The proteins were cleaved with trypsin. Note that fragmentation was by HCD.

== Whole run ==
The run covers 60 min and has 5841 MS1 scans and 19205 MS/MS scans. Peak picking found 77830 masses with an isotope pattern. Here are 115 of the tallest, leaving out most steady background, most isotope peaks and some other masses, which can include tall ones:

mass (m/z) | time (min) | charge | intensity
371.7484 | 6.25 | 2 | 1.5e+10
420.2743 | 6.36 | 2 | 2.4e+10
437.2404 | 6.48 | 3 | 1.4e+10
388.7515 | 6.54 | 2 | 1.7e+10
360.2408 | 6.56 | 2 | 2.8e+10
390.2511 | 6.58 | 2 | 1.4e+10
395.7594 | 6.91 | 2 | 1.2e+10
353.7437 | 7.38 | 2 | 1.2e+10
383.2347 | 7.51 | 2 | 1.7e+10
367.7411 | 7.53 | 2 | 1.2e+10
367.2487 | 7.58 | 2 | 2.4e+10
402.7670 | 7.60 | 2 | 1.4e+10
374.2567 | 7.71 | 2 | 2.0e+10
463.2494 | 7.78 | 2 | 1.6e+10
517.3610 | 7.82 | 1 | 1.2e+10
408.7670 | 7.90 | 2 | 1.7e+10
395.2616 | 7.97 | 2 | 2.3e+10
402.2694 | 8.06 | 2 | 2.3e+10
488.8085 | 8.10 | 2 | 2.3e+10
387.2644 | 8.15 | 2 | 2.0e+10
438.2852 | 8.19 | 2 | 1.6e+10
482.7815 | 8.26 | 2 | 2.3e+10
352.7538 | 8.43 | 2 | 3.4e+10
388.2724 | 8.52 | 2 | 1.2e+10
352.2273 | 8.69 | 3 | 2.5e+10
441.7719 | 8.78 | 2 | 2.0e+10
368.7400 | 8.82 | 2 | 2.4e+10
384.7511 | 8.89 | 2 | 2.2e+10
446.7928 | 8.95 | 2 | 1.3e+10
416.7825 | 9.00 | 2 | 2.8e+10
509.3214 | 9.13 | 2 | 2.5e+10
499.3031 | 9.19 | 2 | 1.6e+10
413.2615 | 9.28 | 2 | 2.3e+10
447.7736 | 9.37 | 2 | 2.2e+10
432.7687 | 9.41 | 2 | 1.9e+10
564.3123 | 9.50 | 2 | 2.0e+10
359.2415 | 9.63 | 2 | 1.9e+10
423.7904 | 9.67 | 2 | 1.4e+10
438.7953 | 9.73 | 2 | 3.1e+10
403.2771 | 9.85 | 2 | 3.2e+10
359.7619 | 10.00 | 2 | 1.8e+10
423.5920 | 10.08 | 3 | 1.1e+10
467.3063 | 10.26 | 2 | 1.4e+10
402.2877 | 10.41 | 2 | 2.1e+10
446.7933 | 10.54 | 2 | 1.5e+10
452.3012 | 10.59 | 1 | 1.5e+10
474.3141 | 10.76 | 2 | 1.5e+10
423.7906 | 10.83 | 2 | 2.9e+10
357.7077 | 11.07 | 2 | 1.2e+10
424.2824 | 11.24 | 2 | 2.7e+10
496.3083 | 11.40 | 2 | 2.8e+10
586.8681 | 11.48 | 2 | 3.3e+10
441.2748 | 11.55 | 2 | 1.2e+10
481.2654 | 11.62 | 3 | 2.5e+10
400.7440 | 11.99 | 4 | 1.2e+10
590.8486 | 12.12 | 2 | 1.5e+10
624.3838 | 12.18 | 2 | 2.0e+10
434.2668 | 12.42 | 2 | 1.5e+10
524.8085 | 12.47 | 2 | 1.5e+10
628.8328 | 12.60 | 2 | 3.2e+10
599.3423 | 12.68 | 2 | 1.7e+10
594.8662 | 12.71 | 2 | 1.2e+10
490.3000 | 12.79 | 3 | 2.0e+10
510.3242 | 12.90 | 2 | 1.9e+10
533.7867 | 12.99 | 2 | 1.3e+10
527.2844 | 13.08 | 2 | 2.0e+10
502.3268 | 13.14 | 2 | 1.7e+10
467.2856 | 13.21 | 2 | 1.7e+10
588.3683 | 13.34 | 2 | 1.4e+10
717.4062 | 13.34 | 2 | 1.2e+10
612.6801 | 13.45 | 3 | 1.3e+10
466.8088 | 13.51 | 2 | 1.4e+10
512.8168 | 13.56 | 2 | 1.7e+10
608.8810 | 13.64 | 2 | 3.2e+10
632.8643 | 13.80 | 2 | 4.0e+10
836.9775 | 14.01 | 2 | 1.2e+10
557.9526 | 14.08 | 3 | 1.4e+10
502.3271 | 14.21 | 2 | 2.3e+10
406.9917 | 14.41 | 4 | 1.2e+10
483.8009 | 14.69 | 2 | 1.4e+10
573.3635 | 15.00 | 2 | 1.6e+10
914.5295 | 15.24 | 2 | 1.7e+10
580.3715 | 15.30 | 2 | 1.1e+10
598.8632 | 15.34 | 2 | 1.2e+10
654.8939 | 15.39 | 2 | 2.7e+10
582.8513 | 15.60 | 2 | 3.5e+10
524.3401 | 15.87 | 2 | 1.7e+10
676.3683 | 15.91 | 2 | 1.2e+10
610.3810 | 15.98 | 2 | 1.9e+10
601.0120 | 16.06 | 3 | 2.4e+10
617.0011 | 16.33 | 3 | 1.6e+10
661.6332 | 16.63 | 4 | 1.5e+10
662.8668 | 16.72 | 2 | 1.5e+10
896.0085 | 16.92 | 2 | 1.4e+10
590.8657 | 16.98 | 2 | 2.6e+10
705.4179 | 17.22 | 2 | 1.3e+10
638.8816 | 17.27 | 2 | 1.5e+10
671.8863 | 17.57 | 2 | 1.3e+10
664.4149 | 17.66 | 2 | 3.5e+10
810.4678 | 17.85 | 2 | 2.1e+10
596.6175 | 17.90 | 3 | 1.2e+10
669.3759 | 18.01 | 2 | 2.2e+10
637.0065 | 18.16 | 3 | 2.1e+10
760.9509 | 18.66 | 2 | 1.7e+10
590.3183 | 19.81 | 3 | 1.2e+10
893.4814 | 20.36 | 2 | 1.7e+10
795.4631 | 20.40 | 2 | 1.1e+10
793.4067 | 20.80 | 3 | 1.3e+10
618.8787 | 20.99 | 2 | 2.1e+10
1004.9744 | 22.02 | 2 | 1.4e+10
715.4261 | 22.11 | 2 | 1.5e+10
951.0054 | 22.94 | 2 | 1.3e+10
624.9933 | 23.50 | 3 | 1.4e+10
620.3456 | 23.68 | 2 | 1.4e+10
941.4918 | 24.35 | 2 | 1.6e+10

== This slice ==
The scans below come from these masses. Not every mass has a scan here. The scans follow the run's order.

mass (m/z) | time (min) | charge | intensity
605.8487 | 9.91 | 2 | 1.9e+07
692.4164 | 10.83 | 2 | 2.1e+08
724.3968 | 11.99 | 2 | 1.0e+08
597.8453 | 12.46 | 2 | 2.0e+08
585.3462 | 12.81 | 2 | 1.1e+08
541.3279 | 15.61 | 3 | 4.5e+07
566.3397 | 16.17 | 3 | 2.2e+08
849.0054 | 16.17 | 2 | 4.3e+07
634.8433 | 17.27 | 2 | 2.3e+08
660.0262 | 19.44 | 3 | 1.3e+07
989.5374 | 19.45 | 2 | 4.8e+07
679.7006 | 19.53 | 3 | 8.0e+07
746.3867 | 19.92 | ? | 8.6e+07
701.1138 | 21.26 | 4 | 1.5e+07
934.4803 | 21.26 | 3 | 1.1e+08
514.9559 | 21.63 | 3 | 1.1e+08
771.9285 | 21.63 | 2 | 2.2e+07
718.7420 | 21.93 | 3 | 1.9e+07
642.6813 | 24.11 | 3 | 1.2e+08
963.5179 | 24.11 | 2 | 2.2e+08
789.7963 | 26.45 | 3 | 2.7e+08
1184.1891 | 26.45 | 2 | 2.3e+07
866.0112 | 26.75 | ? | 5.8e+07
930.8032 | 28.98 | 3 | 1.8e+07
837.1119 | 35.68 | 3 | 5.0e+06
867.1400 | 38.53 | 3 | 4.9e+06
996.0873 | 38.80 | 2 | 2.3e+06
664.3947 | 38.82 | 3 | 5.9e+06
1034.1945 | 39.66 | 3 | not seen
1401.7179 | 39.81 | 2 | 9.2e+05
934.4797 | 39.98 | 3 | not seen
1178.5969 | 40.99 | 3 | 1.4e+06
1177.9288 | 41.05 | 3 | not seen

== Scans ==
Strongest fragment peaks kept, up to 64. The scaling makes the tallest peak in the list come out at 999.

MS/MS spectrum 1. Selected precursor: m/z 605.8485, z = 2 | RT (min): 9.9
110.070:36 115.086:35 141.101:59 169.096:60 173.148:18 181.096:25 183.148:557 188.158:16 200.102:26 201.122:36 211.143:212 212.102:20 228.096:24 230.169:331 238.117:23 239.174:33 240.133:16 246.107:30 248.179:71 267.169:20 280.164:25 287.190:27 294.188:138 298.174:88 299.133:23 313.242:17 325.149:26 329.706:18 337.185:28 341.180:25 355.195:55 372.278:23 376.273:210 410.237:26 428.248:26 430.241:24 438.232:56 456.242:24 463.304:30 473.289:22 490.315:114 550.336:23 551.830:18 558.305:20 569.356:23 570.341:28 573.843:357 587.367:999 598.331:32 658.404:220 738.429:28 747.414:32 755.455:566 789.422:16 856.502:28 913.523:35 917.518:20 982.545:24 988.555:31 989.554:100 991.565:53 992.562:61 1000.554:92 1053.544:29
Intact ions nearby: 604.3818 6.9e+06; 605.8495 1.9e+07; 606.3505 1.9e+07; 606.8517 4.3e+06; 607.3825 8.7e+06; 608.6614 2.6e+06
Putative peptide: PLSGTPAPNK[+229.1629]
Confidence in the match: 99%
Marked peaks:
587.367 → y3
755.455 → y5
183.148 → a2
230.169 → tag ion
658.404 → y4
211.143 → b2
376.273 → y1
490.315 → y2
1000.554 → y8
298.174 → b3
169.096 → internal PA
141.101 → internal PA-CO
438.232 → b5-H2O
355.195 → b4
201.122 → internal LS
913.523 → y7
246.107 → internal SGT
738.429 → y5-NH3
337.185 → b4-H2O
570.341 → y3-NH3
856.502 → y6
428.248 → a5
280.164 → b3-H2O
456.242 → b5
228.096 → internal SGT-H2O
982.545 → y8-H2O
569.356 → y3-H2O
473.289 → y2-NH3
212.102 → internal PN

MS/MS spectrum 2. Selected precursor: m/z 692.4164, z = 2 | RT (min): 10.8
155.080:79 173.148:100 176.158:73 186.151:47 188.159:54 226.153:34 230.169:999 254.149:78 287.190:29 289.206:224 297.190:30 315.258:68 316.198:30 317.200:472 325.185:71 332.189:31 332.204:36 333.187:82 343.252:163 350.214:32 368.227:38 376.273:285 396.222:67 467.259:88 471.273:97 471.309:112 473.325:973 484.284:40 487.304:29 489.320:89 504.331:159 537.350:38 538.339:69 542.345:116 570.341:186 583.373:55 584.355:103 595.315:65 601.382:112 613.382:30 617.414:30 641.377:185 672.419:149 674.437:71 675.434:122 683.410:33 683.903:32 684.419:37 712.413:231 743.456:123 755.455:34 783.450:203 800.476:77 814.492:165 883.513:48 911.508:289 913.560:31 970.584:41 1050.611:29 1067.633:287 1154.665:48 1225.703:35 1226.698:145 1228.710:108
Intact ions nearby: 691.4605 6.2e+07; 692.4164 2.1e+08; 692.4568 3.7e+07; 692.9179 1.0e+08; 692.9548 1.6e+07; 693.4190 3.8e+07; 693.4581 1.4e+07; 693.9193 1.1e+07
Putative peptide: [+229.1629]-SPGVAAAQPK[+229.1629]
Confidence in the match: 99%
Marked peaks:
230.169 → tag ion
473.325 → y2
317.200 → b1
911.508 → b8
1067.633 → y9
376.273 → y1
712.413 → b6
289.206 → a1
783.450 → b7
570.341 → b4
641.377 → b5
814.492 → y6
672.419 → y4
743.456 → y5
542.345 → a4
601.382 → y3
584.355 → y3-NH3
471.273 → b3
467.259 → internal PGVAAA
155.080 → internal PG
254.149 → internal PGV
325.185 → internal PGVA
396.222 → internal PGVAA
583.373 → y3-H2O
883.513 → a8
970.584 → y8
684.419 → a6
755.455 → a7
683.410 → precursor-H2O++
683.903 → precursor-NH3++
913.560 → y7
613.382 → a5
1050.611 → y9-NH3

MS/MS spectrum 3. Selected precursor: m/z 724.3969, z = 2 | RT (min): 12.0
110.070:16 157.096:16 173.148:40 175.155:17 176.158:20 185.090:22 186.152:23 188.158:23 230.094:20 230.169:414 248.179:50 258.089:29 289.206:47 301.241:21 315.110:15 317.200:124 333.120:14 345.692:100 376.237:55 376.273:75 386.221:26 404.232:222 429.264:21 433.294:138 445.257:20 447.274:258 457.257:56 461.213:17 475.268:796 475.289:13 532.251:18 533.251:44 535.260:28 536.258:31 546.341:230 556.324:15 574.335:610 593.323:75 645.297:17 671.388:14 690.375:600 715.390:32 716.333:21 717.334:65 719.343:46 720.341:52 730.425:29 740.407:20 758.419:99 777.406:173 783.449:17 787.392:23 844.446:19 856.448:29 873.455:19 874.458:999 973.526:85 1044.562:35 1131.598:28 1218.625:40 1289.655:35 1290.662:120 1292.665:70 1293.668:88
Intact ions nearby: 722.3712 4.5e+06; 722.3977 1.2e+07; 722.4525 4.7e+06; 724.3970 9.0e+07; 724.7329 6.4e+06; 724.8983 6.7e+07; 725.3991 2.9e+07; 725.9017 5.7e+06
Putative peptide: [+229.1629]-SSAVPSPC[+57.0215]GK[+229.1629]
Confidence in the match: 99%
Marked peaks:
874.458 → y6
475.268 → b3
574.335 → b4
690.375 → y4
230.169 → tag ion
447.274 → a3
546.341 → a4
404.232 → b2
777.406 → y5
433.294 → y2
317.200 → b1
758.419 → b6
973.526 → y7
376.273 → y1
593.323 → y3
457.257 → b3-H2O
376.237 → a2
289.206 → a1
1044.562 → y8
715.390 → precursor-H2O++
258.089 → internal PC[+57.0215]
730.425 → a6
856.448 → y6-H2O
1131.598 → y9
386.221 → b2-H2O
185.090 → internal PS
740.407 → b6-H2O
230.094 → internal PC[+57.0215]-CO
157.096 → internal PS-CO
556.324 → b4-H2O
315.110 → internal PC[+57.0215]G
671.388 → b5

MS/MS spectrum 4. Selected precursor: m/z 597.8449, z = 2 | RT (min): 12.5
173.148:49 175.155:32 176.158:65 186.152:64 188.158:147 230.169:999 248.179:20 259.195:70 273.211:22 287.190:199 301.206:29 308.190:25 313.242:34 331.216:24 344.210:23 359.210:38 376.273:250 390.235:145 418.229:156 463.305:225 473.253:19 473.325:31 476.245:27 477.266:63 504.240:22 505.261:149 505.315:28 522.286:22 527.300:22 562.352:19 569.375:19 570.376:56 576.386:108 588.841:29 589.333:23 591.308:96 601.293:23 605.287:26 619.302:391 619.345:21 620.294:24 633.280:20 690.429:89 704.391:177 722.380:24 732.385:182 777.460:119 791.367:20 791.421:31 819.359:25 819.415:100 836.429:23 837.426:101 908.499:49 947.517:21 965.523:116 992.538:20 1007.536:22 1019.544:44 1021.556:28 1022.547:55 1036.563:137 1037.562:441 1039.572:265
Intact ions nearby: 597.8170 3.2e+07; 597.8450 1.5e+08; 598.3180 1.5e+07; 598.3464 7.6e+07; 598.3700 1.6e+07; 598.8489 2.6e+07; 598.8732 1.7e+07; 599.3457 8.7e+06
Putative peptide: [+229.1629]-GMSNLSK[+229.1629]
Confidence in the match: 99%
Marked peaks:
230.169 → tag ion
619.302 → b4
376.273 → y1
463.305 → y2
287.190 → b1
732.385 → b5
704.391 → a5
418.229 → b2
505.261 → b3
390.235 → a2
777.460 → y5
576.386 → y3
819.415 → b6
591.308 → a4
690.429 → y4
259.195 → a1
477.266 → a3
908.499 → y6
791.421 → a6
588.841 → precursor-H2O++
601.293 → b4-H2O
589.333 → precursor-NH3++

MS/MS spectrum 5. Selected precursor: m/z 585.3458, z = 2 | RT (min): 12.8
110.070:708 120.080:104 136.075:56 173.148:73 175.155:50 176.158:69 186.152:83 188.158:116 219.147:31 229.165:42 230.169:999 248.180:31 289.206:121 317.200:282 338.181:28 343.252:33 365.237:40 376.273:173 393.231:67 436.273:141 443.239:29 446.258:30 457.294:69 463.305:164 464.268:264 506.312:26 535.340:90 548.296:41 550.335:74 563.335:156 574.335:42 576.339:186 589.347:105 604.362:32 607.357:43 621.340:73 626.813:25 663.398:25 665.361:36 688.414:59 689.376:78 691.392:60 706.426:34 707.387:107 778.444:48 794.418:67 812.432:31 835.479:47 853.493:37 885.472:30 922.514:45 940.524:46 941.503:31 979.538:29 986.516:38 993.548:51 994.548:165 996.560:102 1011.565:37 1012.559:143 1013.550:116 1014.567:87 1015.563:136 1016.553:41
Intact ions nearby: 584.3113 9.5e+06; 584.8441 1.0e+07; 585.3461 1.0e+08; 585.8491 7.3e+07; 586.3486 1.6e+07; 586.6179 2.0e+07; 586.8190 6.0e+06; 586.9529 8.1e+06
Putative peptide: [+229.1629]-VFSGSSK[+229.1629]
Confidence in the match: 35%
Marked peaks:
230.169 → tag ion
576.339 → precursor-H2O++
376.273 → y1
463.305 → y2
563.335 → b3
707.387 → b5
589.347 → y4-H2O
120.080 → immonium F
535.340 → a3
689.376 → b5-H2O
550.335 → y3
794.418 → b6
607.357 → y4

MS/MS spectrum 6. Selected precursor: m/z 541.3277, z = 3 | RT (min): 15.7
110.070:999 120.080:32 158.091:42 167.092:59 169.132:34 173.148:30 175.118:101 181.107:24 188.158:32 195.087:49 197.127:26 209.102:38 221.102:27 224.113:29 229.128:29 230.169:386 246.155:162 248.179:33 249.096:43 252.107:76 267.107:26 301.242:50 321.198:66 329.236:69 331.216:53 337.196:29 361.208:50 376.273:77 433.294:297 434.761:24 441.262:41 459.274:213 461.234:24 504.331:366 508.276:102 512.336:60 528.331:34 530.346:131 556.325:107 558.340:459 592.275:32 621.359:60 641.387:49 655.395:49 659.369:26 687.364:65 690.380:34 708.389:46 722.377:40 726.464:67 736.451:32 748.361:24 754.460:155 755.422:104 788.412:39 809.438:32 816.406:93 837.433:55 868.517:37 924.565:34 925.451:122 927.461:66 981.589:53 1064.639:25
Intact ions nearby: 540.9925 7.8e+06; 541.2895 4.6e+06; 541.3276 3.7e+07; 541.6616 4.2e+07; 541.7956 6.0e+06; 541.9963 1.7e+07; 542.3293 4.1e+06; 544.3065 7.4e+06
Putative peptide: unknown

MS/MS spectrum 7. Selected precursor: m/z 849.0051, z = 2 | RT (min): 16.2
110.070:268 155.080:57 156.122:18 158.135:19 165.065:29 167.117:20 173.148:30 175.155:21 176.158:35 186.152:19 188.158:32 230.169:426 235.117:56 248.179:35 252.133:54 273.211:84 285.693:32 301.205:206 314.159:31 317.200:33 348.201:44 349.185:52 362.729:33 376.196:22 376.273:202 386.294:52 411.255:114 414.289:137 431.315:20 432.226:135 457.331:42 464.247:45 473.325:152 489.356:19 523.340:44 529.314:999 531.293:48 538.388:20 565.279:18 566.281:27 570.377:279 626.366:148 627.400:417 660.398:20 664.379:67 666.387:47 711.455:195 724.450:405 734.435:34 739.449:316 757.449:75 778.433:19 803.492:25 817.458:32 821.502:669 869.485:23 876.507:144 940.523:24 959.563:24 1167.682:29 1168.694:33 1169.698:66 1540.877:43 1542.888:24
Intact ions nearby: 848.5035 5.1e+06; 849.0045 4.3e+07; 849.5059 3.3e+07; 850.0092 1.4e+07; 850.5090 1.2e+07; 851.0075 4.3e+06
Putative peptide: [+229.1629]-ALDPLHPPGPPK[+229.1629]
Confidence in the match: 99%
Marked peaks:
529.314 → b3
821.502 → y6
230.169 → tag ion
627.400 → y4
724.450 → y5
739.449 → b5
570.377 → y3
110.070 → immonium H
301.205 → b1
376.273 → y1
711.455 → a5
473.325 → y2
626.366 → b4
876.507 → b6
414.289 → b2
411.255 → y6++
273.211 → a1
155.080 → internal PG
235.117 → internal HP
252.133 → internal PPG
349.185 → internal PPGP
386.294 → a2
348.201 → internal PLH
1168.694 → y9

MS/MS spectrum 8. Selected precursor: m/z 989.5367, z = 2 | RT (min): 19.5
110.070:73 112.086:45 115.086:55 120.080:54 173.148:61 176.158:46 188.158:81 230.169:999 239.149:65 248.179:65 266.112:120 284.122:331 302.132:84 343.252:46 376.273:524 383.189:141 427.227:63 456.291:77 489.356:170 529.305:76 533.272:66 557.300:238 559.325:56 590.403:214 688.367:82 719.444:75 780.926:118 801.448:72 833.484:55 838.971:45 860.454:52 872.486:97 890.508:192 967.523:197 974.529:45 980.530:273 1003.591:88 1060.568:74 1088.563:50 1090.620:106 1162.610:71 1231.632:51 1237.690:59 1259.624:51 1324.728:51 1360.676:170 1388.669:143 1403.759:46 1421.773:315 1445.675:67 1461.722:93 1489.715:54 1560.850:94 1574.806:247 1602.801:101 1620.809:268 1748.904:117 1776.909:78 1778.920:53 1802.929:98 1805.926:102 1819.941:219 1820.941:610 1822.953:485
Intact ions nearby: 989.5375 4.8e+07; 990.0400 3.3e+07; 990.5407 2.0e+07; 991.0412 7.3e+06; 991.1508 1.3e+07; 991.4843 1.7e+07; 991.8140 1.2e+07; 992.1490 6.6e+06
Putative peptide: [+42.0106]-ASTVRPSFSLGNETLK[+229.1629]
Confidence in the match: 99%
Marked peaks:
230.169 → tag ion
376.273 → y1
284.122 → b3-H2O
1421.773 → y11
980.530 → precursor-H2O++
1574.806 → a15
557.300 → b5
590.403 → y3
890.508 → y6
489.356 → y2
1360.676 → a13
1388.669 → b13
383.189 → b4-H2O
780.926 → y12-NH3++
1090.620 → y8
1602.801 → b15
1560.850 → y12-NH3
1461.722 → a14
1003.591 → y7
302.132 → b3
529.305 → a5
719.444 → y4
1060.568 → a10
1237.690 → y9
833.484 → y5
1489.715 → b14
120.080 → immonium F
1259.624 → b12
1324.728 → y10
1231.632 → a12
1088.563 → b10
1403.759 → y11-H2O
112.086 → immonium R-NH3
838.971 → y13++

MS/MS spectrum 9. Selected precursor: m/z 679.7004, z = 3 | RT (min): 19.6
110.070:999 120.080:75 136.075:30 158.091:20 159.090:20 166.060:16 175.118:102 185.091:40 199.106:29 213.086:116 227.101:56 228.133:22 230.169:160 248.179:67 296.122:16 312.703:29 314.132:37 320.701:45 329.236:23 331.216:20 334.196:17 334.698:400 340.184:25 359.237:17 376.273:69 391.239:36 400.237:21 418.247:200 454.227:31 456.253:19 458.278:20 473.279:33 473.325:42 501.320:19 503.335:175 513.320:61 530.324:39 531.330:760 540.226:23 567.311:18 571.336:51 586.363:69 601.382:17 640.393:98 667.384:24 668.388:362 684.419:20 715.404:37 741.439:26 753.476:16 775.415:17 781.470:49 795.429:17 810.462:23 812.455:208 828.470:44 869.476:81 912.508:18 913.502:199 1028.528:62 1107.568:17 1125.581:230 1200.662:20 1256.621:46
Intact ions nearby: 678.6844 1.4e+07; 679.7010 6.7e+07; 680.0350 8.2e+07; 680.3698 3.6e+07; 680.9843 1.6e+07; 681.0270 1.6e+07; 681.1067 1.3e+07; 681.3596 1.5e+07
Putative peptide: [+229.1629]-TSIHIMPDTPEINLAR
Confidence in the match: 99%
Marked peaks:
110.070 → immonium H
531.330 → b3
334.698 → b4++
668.388 → b4
1125.581 → y10
812.455 → y7
418.247 → b2
913.502 → y8
503.335 → a3
230.169 → tag ion
213.086 → internal PD
175.118 → y1
640.393 → a4
586.363 → y5
1028.528 → y9
513.320 → b3-H2O
227.101 → internal PE
781.470 → b5
1256.621 → y11
185.091 → internal PD-CO
715.404 → y6
314.132 → internal PDT
391.239 → b5++
473.279 → y4
454.227 → internal PEIN
199.106 → internal TP
340.184 → internal PEI
540.226 → internal PDTPE
228.133 → internal IN
400.237 → b2-H2O
331.216 → b1
158.091 → y1-NH3
456.253 → y4-NH3
912.508 → b6
567.311 → internal PEINL
1107.568 → y10-H2O
359.237 → y3
795.429 → y7-NH3
296.122 → internal PDT-H2O
753.476 → a5

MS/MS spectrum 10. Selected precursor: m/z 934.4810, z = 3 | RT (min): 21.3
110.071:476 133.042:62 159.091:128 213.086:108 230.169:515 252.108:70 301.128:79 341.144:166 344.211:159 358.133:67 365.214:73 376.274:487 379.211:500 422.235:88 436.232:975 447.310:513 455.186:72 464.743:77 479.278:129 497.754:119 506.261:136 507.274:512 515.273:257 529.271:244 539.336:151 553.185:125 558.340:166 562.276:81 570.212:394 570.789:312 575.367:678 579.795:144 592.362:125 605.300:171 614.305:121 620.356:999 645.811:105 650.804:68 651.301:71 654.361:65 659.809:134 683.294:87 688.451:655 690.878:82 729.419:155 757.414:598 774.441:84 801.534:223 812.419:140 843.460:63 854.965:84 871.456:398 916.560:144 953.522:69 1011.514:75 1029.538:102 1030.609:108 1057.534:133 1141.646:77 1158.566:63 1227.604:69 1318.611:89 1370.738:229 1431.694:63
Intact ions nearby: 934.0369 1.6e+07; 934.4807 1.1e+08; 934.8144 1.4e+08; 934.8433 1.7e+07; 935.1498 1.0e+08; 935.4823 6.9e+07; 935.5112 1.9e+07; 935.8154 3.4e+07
Putative peptide: [+229.1629]-NYLHNWTC[+57.0215]LPDQNDIIQAK[+229.1629]
Confidence in the match: 99%
Marked peaks:
620.356 → b3
436.232 → b5++
575.367 → y3
688.451 → y4
757.414 → b4
230.169 → tag ion
447.310 → y2
507.274 → b2
379.211 → b4++
376.274 → y1
110.071 → immonium H
871.456 → b5
570.212 → internal PDQND
570.789 → b7-H2O++
529.271 → b6++
1370.738 → y10
801.534 → y5
341.144 → internal PDQ
558.340 → y3-NH3
344.211 → b1
729.419 → a4
579.795 → b7++
916.560 → y6
659.809 → b8++
1057.534 → b6
479.278 → a2
159.091 → immonium W
592.362 → a3
1030.609 → y7
213.086 → internal PD
1029.538 → a6
1318.611 → b8
683.294 → internal PDQNDI
301.128 → internal NW
455.186 → internal PDQN
651.301 → b8-NH3++
252.108 → internal HN
650.804 → b8-H2O++
358.133 → internal DQN
1431.694 → b9
843.460 → a5
133.042 → immonium C(cam)

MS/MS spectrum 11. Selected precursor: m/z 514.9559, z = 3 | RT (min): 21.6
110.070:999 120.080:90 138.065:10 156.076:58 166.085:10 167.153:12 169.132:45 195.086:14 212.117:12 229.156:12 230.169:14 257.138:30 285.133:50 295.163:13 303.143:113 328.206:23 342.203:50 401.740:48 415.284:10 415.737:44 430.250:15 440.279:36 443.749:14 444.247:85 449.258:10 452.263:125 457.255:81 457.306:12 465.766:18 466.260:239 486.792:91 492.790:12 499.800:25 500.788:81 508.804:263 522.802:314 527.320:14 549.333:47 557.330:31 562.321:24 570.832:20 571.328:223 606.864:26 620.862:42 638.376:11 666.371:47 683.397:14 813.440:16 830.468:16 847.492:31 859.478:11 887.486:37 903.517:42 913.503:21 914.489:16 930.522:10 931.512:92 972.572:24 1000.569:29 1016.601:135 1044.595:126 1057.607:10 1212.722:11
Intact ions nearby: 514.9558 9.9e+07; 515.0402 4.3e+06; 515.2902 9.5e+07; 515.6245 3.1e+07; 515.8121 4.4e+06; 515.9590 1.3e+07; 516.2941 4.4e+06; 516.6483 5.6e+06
Putative peptide: [+229.1629]-ARPEFTLPVHF
Confidence in the match: 99%
Marked peaks:
110.070 → immonium H
522.802 → b7++
466.260 → b6++
571.328 → b8++
1016.601 → a7
1044.595 → b7
303.143 → y2
931.512 → b6
120.080 → immonium F
457.255 → b6-H2O++
285.133 → y2-H2O
342.203 → b4++
666.371 → b4-NH3
415.737 → b5++
620.862 → b9++
903.517 → a6
440.279 → b2-NH3
562.321 → b8-H2O++
913.503 → b6-H2O
914.489 → b6-NH3
830.468 → b5
813.440 → b5-NH3
230.169 → tag ion
683.397 → b4
457.306 → b2
229.156 → b2++
166.085 → y1

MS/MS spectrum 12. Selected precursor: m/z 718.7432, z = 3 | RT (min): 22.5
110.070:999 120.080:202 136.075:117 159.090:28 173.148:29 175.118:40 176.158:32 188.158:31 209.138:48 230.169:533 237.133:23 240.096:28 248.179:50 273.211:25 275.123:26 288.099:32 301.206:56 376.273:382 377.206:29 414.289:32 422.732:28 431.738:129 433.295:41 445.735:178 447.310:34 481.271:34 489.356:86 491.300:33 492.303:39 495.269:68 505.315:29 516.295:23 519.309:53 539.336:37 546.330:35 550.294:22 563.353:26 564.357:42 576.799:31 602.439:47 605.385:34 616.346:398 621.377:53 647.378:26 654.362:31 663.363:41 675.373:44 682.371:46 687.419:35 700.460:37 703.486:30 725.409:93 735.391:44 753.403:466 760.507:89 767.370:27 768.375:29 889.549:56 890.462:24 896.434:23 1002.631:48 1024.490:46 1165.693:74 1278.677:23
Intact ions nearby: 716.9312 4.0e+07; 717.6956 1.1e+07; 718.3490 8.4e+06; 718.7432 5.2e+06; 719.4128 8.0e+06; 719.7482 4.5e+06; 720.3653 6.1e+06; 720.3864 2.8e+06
Putative peptide: [+229.1629]-ALSDHHVYLEGTLLK[+229.1629]
Confidence in the match: 99%
Marked peaks:
110.070 → immonium H
230.169 → tag ion
753.403 → b5
616.346 → b4
376.273 → y1
445.735 → b6++
136.075 → immonium Y
725.409 → a5
760.507 → y5
489.356 → y2
1165.693 → y8
495.269 → b7++
301.206 → b1
889.549 → y6
1002.631 → y7
209.138 → internal HV-CO
602.439 → y3
735.391 → b5-H2O
414.289 → b2
576.799 → b8++
703.486 → y4
377.206 → b5++
275.123 → internal HH
273.211 → a1
890.462 → b6
237.133 → internal HV

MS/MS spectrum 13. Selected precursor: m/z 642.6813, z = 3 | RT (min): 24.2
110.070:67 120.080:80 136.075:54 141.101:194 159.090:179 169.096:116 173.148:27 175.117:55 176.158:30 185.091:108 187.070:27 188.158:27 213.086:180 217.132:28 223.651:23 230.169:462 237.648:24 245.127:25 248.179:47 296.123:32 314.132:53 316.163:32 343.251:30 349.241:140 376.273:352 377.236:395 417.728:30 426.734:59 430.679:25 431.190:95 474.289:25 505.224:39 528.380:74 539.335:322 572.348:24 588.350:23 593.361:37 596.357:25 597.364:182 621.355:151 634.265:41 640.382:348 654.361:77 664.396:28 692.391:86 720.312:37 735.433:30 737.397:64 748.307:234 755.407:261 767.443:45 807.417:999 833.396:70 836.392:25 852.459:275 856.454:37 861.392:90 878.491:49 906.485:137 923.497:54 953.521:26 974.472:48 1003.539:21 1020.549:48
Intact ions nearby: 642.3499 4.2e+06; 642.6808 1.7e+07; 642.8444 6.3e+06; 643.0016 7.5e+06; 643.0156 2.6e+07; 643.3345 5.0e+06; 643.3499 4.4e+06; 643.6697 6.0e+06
Putative peptide: [+229.1629]-FPFADVPAPDTYK[+229.1629]
Confidence in the match: 99%
Marked peaks:
807.417 → b5
230.169 → tag ion
377.236 → b1
376.273 → y1
640.382 → y3
539.335 → y2
852.459 → y5
755.407 → y4
141.101 → internal PA-CO
213.086 → internal PD
621.355 → b3
349.241 → a1
906.485 → b6
169.096 → internal PA
185.091 → internal PD-CO
431.190 → internal PFAD
692.391 → b4
120.080 → immonium F
737.397 → y4-H2O
426.734 → y5++
136.075 → immonium Y
923.497 → y6
314.132 → internal PDT
878.491 → a6
1020.549 → y7
593.361 → a3
296.123 → internal PDT-H2O
316.163 → internal PFA
417.728 → y5-H2O++
217.132 → internal PF-CO
664.396 → a4
187.070 → internal AD
245.127 → internal PF
474.289 → b2
1003.539 → b7

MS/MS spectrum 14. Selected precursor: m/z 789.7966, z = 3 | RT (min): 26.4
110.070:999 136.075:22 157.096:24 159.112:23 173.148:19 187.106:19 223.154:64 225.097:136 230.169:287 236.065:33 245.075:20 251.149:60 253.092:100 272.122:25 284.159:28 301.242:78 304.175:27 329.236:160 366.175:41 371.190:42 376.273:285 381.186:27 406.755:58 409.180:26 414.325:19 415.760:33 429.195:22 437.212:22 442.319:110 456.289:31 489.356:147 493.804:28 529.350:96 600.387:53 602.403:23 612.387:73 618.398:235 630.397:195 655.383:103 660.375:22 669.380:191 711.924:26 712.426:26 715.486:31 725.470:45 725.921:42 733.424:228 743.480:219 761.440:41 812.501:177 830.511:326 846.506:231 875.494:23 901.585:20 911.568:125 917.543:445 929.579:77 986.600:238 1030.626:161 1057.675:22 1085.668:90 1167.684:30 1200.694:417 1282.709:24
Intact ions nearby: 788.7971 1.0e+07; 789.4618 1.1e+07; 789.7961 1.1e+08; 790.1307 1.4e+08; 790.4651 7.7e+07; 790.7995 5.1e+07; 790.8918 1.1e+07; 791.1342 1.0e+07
Putative peptide: [+229.1629]-VISTLSVGVDHLALDEIK[+229.1629]
Confidence in the match: 99%
Marked peaks:
110.070 → immonium H
917.543 → y6
1200.694 → b10
830.511 → b6
230.169 → tag ion
376.273 → y1
986.600 → b8
618.398 → y3
846.506 → y5
733.424 → y4
743.480 → b5
630.397 → b4
669.380 → b11++
812.501 → b6-H2O
1030.626 → y7
329.236 → b1
489.356 → y2
225.097 → internal DH-CO
911.568 → b7-H2O
442.319 → b2
253.092 → internal DH
529.350 → b3
1085.668 → b9
301.242 → a1
929.579 → b7
612.387 → b4-H2O
223.154 → internal HL-CO
251.149 → internal HL
600.387 → y3-H2O
725.470 → b5-H2O
725.921 → b12++
371.190 → internal VGVD
761.440 → b13++
366.175 → internal DHL
715.486 → a5
1167.684 → y8
409.180 → internal GVDH
272.122 → internal GVD
1282.709 → y9
157.096 → internal VG
159.112 → internal SV-CO
875.494 → b15++
602.403 → a4
429.195 → internal ALDE
437.212 → internal DHLA
660.375 → b11-H2O++
1057.675 → a9
901.585 → a7
245.075 → internal DE
187.106 → internal SV
414.325 → a2

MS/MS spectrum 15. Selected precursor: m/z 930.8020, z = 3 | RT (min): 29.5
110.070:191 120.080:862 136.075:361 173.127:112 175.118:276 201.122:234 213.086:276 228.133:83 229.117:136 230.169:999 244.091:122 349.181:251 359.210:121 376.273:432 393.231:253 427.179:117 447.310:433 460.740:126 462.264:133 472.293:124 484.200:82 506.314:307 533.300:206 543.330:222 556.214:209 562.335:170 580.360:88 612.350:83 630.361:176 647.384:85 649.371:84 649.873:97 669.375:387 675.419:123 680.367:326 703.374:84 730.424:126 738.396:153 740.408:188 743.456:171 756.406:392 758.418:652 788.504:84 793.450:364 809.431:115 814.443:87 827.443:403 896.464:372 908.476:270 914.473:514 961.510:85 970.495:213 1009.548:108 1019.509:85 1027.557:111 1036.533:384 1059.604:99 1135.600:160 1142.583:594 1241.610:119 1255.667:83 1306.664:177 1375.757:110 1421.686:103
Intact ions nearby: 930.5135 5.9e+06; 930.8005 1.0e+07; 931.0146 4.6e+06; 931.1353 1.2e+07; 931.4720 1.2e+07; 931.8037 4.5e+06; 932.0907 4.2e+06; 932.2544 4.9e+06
Putative peptide: [+229.1629]-YLYSASIDLNDGNVQDIFALSSR
Confidence in the match: 99%
Marked peaks:
230.169 → tag ion
120.080 → immonium F
1142.583 → b8
914.473 → b6
827.443 → b5
756.406 → b4
669.375 → b3
1036.533 → y9
896.464 → b6-H2O
793.450 → y7
136.075 → immonium Y
680.367 → y6
506.314 → b2
175.118 → y1
908.476 → y8
393.231 → b1
349.181 → y3
201.122 → internal SI
533.300 → y5
1306.664 → y12
1135.600 → y10
738.396 → b4-H2O
229.117 → internal ID
462.264 → y4
244.091 → internal QD
809.431 → b5-H2O
173.127 → internal SI-CO
1027.557 → b7
1009.548 → b7-H2O
1421.686 → y13
1019.509 → y9-NH3
1255.667 → b9
228.133 → internal LN
Probable co-eluting peptide: [+229.1629]-ELASQPDVDGFLVGGASLK[+229.1629]PEFVDIINAK[+229.1629], charge 4, m/z 930.02; its peaks: y1 376.273, y2 447.310, b2 472.293, b3 543.330, b4 630.361, b5 758.418, b7 970.495, b10 1241.610

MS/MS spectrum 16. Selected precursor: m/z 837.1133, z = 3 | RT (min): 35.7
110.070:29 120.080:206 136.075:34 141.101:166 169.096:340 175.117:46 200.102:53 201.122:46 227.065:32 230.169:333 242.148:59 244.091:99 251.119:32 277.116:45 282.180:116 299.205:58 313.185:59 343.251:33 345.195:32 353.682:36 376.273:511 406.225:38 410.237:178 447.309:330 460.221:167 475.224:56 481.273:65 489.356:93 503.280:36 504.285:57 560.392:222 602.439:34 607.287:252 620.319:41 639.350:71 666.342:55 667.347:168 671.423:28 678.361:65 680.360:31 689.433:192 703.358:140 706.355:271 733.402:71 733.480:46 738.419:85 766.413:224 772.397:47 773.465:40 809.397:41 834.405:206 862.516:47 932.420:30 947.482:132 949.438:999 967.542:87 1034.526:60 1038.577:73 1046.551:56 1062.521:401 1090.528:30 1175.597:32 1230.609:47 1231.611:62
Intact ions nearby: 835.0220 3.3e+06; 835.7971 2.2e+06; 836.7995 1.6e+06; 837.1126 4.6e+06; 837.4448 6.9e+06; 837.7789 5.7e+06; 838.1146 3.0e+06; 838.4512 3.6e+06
Putative peptide: [+229.1629]-DDFVQDIPALQAMFELAK[+229.1629]
Confidence in the match: 99%
Marked peaks:
949.438 → b6
376.273 → y1
1062.521 → b7
169.096 → internal PA
230.169 → tag ion
447.309 → y2
706.355 → b4
607.287 → b3
560.392 → y3
120.080 → immonium F
834.405 → b5
689.433 → y4
410.237 → y5-NH3++
460.221 → b2
141.101 → internal PA-CO
282.180 → internal IPA
244.091 → internal QD
967.542 → y6
1038.577 → y7
481.273 → internal PALQA
678.361 → a4
1231.611 → b9 isotope
1034.526 → a7
242.148 → internal LQ
313.185 → internal ALQ
200.102 → internal QA
1230.609 → b9
277.116 → internal FE
345.195 → b1
932.420 → b6-NH3
671.423 → y4-H2O
Probable co-eluting peptide: [+229.1629]-QMVDMLVESSSNVEMILK[+229.1629], charge 3, m/z 837.78; its peaks: y2 489.356, y3 602.439, b4 703.358, y4 733.480, y5 862.516, b6 947.482, b7 1046.551, b8 1175.597

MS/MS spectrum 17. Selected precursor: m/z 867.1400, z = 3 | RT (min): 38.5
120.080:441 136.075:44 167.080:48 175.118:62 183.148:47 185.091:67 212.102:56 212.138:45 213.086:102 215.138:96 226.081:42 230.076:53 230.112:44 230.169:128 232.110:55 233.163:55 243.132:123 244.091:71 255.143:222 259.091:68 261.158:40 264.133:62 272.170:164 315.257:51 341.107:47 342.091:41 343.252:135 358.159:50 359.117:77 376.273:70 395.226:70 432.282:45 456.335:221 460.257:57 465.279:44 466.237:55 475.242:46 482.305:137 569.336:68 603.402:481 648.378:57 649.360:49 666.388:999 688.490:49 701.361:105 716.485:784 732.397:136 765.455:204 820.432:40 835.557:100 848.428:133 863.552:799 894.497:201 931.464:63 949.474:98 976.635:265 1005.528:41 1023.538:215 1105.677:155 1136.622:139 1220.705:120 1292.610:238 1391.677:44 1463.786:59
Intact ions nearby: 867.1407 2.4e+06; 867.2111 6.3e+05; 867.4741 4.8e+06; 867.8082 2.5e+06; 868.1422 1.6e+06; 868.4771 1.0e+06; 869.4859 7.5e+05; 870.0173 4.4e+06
Putative peptide: [+229.1629]-LLFLFLEDNELEEVPSPLPR
Confidence in the match: 99%
Marked peaks:
666.388 → y6
863.552 → b5
716.485 → b4
603.402 → b3
120.080 → immonium F
976.635 → b6
255.143 → y2-NH3
456.335 → b2
1023.538 → y9
765.455 → y7
894.497 → y8
272.170 → y2
1105.677 → b7
1136.622 → y10
482.305 → y4
343.252 → b1
230.169 → tag ion
243.132 → internal LE
1220.705 → b8
835.557 → a5
215.138 → internal LE-CO
359.117 → internal EDN
244.091 → internal NE
395.226 → internal PSPL
259.091 → internal EE
569.336 → y5
185.091 → internal PS
175.118 → y1
1463.786 → b10
648.378 → y6-H2O
233.163 → internal LF-CO
230.076 → internal DN
315.257 → a1
358.159 → internal LED
649.360 → y6-NH3
688.490 → a4
167.080 → internal PS-H2O
341.107 → internal EDN-H2O
465.279 → y4-NH3
226.081 → internal NE-H2O
1005.528 → y9-H2O
261.158 → internal LF

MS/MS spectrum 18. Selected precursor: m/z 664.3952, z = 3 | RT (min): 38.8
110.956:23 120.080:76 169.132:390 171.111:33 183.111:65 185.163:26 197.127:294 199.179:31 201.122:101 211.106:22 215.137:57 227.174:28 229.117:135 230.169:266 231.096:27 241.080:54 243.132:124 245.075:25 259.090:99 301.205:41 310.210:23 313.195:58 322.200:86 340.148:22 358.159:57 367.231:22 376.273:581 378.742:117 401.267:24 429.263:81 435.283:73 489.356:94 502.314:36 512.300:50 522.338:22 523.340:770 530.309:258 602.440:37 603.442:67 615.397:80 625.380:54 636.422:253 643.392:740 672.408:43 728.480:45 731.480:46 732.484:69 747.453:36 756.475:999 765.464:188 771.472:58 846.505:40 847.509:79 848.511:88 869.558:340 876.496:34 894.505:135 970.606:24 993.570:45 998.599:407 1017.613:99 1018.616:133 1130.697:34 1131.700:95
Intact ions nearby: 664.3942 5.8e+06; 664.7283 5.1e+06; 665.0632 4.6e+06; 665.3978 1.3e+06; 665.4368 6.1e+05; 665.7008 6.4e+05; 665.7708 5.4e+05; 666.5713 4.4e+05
Putative peptide: [+229.1629]-AQTLLLEVEEIFK[+229.1629]
Confidence in the match: 99%
Marked peaks:
756.475 → b5
523.340 → y2
643.392 → b4
376.273 → y1
998.599 → b7
869.558 → b6
197.127 → internal TL-H2O
230.169 → tag ion
530.309 → b3
636.422 → y3
765.464 → y4
229.117 → internal EV
894.505 → y5
243.132 → internal LE
201.122 → internal EV-CO
259.090 → internal EE
429.263 → b2
615.397 → a4
120.080 → immonium F
358.159 → internal EVE
215.137 → internal TL
625.380 → b4-H2O
241.080 → internal EE-H2O
512.300 → b3-H2O
993.570 → y6
728.480 → a5
301.205 → b1
502.314 → a3
747.453 → y4-H2O
876.496 → y5-H2O
199.179 → internal LL-CO
227.174 → internal LL
231.096 → internal EE-CO
970.606 → a7
401.267 → a2
211.106 → internal EV-H2O
340.148 → internal EVE-H2O

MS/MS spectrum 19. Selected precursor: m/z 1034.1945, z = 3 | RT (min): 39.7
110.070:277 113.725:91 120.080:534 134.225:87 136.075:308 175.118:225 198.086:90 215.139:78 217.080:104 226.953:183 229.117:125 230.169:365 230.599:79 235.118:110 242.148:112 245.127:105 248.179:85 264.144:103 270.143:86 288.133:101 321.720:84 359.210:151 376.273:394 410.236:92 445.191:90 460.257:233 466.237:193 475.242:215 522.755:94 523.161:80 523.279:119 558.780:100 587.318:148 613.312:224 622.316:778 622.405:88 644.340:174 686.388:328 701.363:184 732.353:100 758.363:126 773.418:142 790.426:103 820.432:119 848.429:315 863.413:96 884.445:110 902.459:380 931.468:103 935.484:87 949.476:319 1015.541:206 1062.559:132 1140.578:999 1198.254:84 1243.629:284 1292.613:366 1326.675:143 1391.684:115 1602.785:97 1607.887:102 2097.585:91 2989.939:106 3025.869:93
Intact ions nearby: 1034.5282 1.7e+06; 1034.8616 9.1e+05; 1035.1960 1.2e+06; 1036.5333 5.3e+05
Putative peptide: [+229.1629]-EEVVSELGNGIAAFESVPTAIYC[+57.0215]FLR
Confidence in the match: 90%
Marked peaks:
1140.578 → y9
120.080 → immonium F
902.459 → b6
230.169 → tag ion
686.388 → b4
949.476 → y17-NH3++
136.075 → immonium Y
1243.629 → b10
460.257 → a2
175.118 → y1
1015.541 → b7
359.210 → b1
587.318 → b3
1326.675 → y11
773.418 → b5
758.363 → y5
242.148 → internal GIA
884.445 → b6-H2O
1602.785 → y13
270.143 → internal PTA

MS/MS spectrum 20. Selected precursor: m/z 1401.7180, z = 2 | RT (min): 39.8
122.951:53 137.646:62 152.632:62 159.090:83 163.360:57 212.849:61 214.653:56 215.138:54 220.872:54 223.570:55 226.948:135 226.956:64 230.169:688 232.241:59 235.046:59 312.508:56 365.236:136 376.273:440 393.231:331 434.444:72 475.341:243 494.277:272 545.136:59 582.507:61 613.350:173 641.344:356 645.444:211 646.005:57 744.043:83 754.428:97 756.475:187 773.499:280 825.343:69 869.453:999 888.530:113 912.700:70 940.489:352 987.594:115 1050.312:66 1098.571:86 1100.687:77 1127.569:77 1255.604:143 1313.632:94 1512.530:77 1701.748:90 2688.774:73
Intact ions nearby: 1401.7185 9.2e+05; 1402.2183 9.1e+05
Putative peptide: [+229.1629]-YTFLDAWEGMEELVDQGLVK[+229.1629] at M+1
Confidence in the match: 99%
Marked peaks:
869.453 → b5
230.169 → tag ion
376.273 → y1
641.344 → b3
940.489 → b6
393.231 → b1
773.499 → y5
494.277 → b2
475.341 → y2
645.444 → y4
756.475 → y5-NH3
613.350 → a3
1255.604 → b8
365.236 → a1
987.594 → y7
888.530 → y6
754.428 → b4
1701.748 → b12
159.090 → immonium W
1100.687 → y8

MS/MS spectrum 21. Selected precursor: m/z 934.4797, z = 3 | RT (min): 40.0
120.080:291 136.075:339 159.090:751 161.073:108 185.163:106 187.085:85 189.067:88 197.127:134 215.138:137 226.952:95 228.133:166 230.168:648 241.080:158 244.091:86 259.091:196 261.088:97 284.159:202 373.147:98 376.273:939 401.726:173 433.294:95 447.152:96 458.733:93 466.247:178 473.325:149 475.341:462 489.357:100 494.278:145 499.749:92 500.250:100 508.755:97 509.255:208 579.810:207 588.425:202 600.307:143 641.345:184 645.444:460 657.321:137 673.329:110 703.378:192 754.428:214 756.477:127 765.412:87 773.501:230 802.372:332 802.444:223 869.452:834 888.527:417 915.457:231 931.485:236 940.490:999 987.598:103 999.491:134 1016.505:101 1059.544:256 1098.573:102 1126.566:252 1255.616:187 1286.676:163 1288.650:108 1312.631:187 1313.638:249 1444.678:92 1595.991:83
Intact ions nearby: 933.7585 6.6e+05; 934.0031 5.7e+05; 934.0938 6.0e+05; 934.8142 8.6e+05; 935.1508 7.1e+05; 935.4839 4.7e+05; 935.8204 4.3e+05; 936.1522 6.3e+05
Putative peptide: [+229.1629]-YTFLDAWEGMEELVDQGLVK[+229.1629]
Confidence in the match: 99%
Marked peaks:
940.490 → b6
376.273 → y1
869.452 → b5
159.090 → immonium W
230.168 → tag ion
475.341 → y2
645.444 → y4
888.527 → y6
136.075 → immonium Y
120.080 → immonium F
1126.566 → b7
1313.638 → b9 isotope
773.501 → y5
754.428 → b4
588.425 → y3
259.091 → internal EE
1312.631 → b9
1255.616 → b8
641.345 → b3
241.080 → internal EE-H2O
494.278 → b2
756.477 → y5-NH3
161.073 → internal GM-CO
987.598 → y7
1098.573 → a7
373.147 → internal DAW
261.088 → internal ME
447.152 → internal EGME
189.067 → internal GM
244.091 → internal DQ

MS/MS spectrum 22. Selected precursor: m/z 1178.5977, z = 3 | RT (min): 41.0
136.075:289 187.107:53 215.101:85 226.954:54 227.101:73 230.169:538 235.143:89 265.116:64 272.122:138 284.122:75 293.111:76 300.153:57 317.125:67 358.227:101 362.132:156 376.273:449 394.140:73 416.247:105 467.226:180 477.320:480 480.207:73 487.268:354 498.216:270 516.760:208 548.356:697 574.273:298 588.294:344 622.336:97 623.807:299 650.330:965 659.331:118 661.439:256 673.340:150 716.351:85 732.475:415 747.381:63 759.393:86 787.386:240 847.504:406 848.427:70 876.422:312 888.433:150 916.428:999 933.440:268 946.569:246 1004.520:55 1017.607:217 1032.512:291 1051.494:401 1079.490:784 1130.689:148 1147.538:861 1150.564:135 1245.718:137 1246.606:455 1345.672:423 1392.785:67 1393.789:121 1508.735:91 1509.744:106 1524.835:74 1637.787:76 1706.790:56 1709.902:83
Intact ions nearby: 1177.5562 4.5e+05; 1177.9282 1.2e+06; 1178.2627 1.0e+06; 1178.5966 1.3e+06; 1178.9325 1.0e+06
Putative peptide: [+229.1629]-QEYPEGVDVVYESVGGAMFDLAVDALATK[+229.1629] at M+2
Confidence in the match: 99%
Marked peaks:
650.330 → b3
1147.538 → b8
548.356 → y3
230.169 → tag ion
477.320 → y2
1246.606 → b9
376.273 → y1
1345.672 → b10
732.475 → y5
847.504 → y6
487.268 → b2
876.422 → b5
1032.512 → b7
136.075 → immonium Y
498.216 → internal PEGVD
933.440 → b6
661.439 → y4
946.569 → y7
1017.607 → y8
1130.689 → y9
272.122 → internal GVD
1245.718 → y10
1393.789 → y11 isotope
1509.744 → b11 isotope
358.227 → b1
622.336 → a3
1508.735 → b11
215.101 → internal VD
293.111 → internal EY
1637.787 → b12
284.122 → internal PEG
394.140 → internal MFD
227.101 → internal PE
848.427 → a5
1392.785 → y11
317.125 → internal GGAM
265.116 → internal EY-CO
747.381 → b4
300.153 → internal DLA
1706.790 → b13-H2O
1004.520 → a7
187.107 → internal SV

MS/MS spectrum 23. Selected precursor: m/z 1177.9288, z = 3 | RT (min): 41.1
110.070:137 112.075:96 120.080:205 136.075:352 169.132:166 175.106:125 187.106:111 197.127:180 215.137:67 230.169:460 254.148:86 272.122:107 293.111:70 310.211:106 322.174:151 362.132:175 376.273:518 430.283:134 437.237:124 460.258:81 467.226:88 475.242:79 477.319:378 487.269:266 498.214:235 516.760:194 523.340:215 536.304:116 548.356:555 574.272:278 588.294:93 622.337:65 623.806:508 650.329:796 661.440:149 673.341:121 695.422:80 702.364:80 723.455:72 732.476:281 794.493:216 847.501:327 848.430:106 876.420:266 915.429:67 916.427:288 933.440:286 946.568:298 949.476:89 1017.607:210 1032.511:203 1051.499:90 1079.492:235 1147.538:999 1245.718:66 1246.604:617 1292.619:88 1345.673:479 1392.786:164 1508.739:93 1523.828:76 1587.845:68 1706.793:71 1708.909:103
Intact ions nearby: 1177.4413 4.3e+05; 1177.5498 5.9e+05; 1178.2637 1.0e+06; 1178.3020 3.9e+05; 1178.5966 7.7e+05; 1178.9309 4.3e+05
Putative peptide: [+229.1629]-QEYPEGVDVVYESVGGAMFDLAVDALATK[+229.1629]
Confidence in the match: 99%
Marked peaks:
1147.538 → b8
650.329 → b3
1246.604 → b9
548.356 → y3
376.273 → y1
1345.673 → b10
230.169 → tag ion
477.319 → y2
136.075 → immonium Y
847.501 → y6
946.568 → y7
933.440 → b6
732.476 → y5
487.269 → b2
876.420 → b5
498.214 → internal PEGVD
1017.607 → y8
120.080 → immonium F
1032.511 → b7
1392.786 → y11
661.440 → y4
187.106 → internal SV
272.122 → internal GVD
848.430 → a5
1708.909 → y15
1508.739 → b11
1523.828 → y12
1706.793 → b13-H2O
293.111 → internal EY
915.429 → b6-H2O
1245.718 → y10
622.337 → a3

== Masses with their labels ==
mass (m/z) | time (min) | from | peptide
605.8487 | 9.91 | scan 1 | PLSGTPAPNK[+229.1629]
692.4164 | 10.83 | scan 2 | [+229.1629]-SPGVAAAQPK[+229.1629]
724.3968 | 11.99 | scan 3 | [+229.1629]-SSAVPSPC[+57.0215]GK[+229.1629]
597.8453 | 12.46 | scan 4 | [+229.1629]-GMSNLSK[+229.1629]
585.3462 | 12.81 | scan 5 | [+229.1629]-VFSGSSK[+229.1629] (only a guess)
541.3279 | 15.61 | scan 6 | unknown
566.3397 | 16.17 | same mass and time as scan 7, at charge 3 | [+229.1629]-ALDPLHPPGPPK[+229.1629]
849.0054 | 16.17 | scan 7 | [+229.1629]-ALDPLHPPGPPK[+229.1629]
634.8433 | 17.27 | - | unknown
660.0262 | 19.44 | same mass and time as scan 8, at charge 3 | [+42.0106]-ASTVRPSFSLGNETLK[+229.1629]
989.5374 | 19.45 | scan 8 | [+42.0106]-ASTVRPSFSLGNETLK[+229.1629]
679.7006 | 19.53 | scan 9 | [+229.1629]-TSIHIMPDTPEINLAR
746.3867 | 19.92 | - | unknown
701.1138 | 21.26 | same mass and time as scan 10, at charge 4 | [+229.1629]-NYLHNWTC[+57.0215]LPDQNDIIQAK[+229.1629]
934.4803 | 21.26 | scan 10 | [+229.1629]-NYLHNWTC[+57.0215]LPDQNDIIQAK[+229.1629]
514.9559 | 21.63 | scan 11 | [+229.1629]-ARPEFTLPVHF
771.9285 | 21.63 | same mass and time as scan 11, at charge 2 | [+229.1629]-ARPEFTLPVHF
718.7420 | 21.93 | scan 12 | [+229.1629]-ALSDHHVYLEGTLLK[+229.1629]
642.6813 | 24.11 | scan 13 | [+229.1629]-FPFADVPAPDTYK[+229.1629]
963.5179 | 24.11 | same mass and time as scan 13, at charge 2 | [+229.1629]-FPFADVPAPDTYK[+229.1629]
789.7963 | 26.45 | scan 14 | [+229.1629]-VISTLSVGVDHLALDEIK[+229.1629]
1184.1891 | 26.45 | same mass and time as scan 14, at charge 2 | [+229.1629]-VISTLSVGVDHLALDEIK[+229.1629]
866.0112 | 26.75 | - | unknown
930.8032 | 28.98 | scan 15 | [+229.1629]-YLYSASIDLNDGNVQDIFALSSR
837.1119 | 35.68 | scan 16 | [+229.1629]-DDFVQDIPALQAMFELAK[+229.1629]
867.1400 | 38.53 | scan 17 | [+229.1629]-LLFLFLEDNELEEVPSPLPR
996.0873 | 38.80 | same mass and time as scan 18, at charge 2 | [+229.1629]-AQTLLLEVEEIFK[+229.1629]
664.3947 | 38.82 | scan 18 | [+229.1629]-AQTLLLEVEEIFK[+229.1629]
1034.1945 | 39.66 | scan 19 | [+229.1629]-EEVVSELGNGIAAFESVPTAIYC[+57.0215]FLR
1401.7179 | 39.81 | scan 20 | [+229.1629]-YTFLDAWEGMEELVDQGLVK[+229.1629] at M+1
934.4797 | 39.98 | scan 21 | [+229.1629]-YTFLDAWEGMEELVDQGLVK[+229.1629]
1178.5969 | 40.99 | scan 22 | [+229.1629]-QEYPEGVDVVYESVGGAMFDLAVDALATK[+229.1629] at M+2
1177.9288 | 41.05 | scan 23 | [+229.1629]-QEYPEGVDVVYESVGGAMFDLAVDALATK[+229.1629]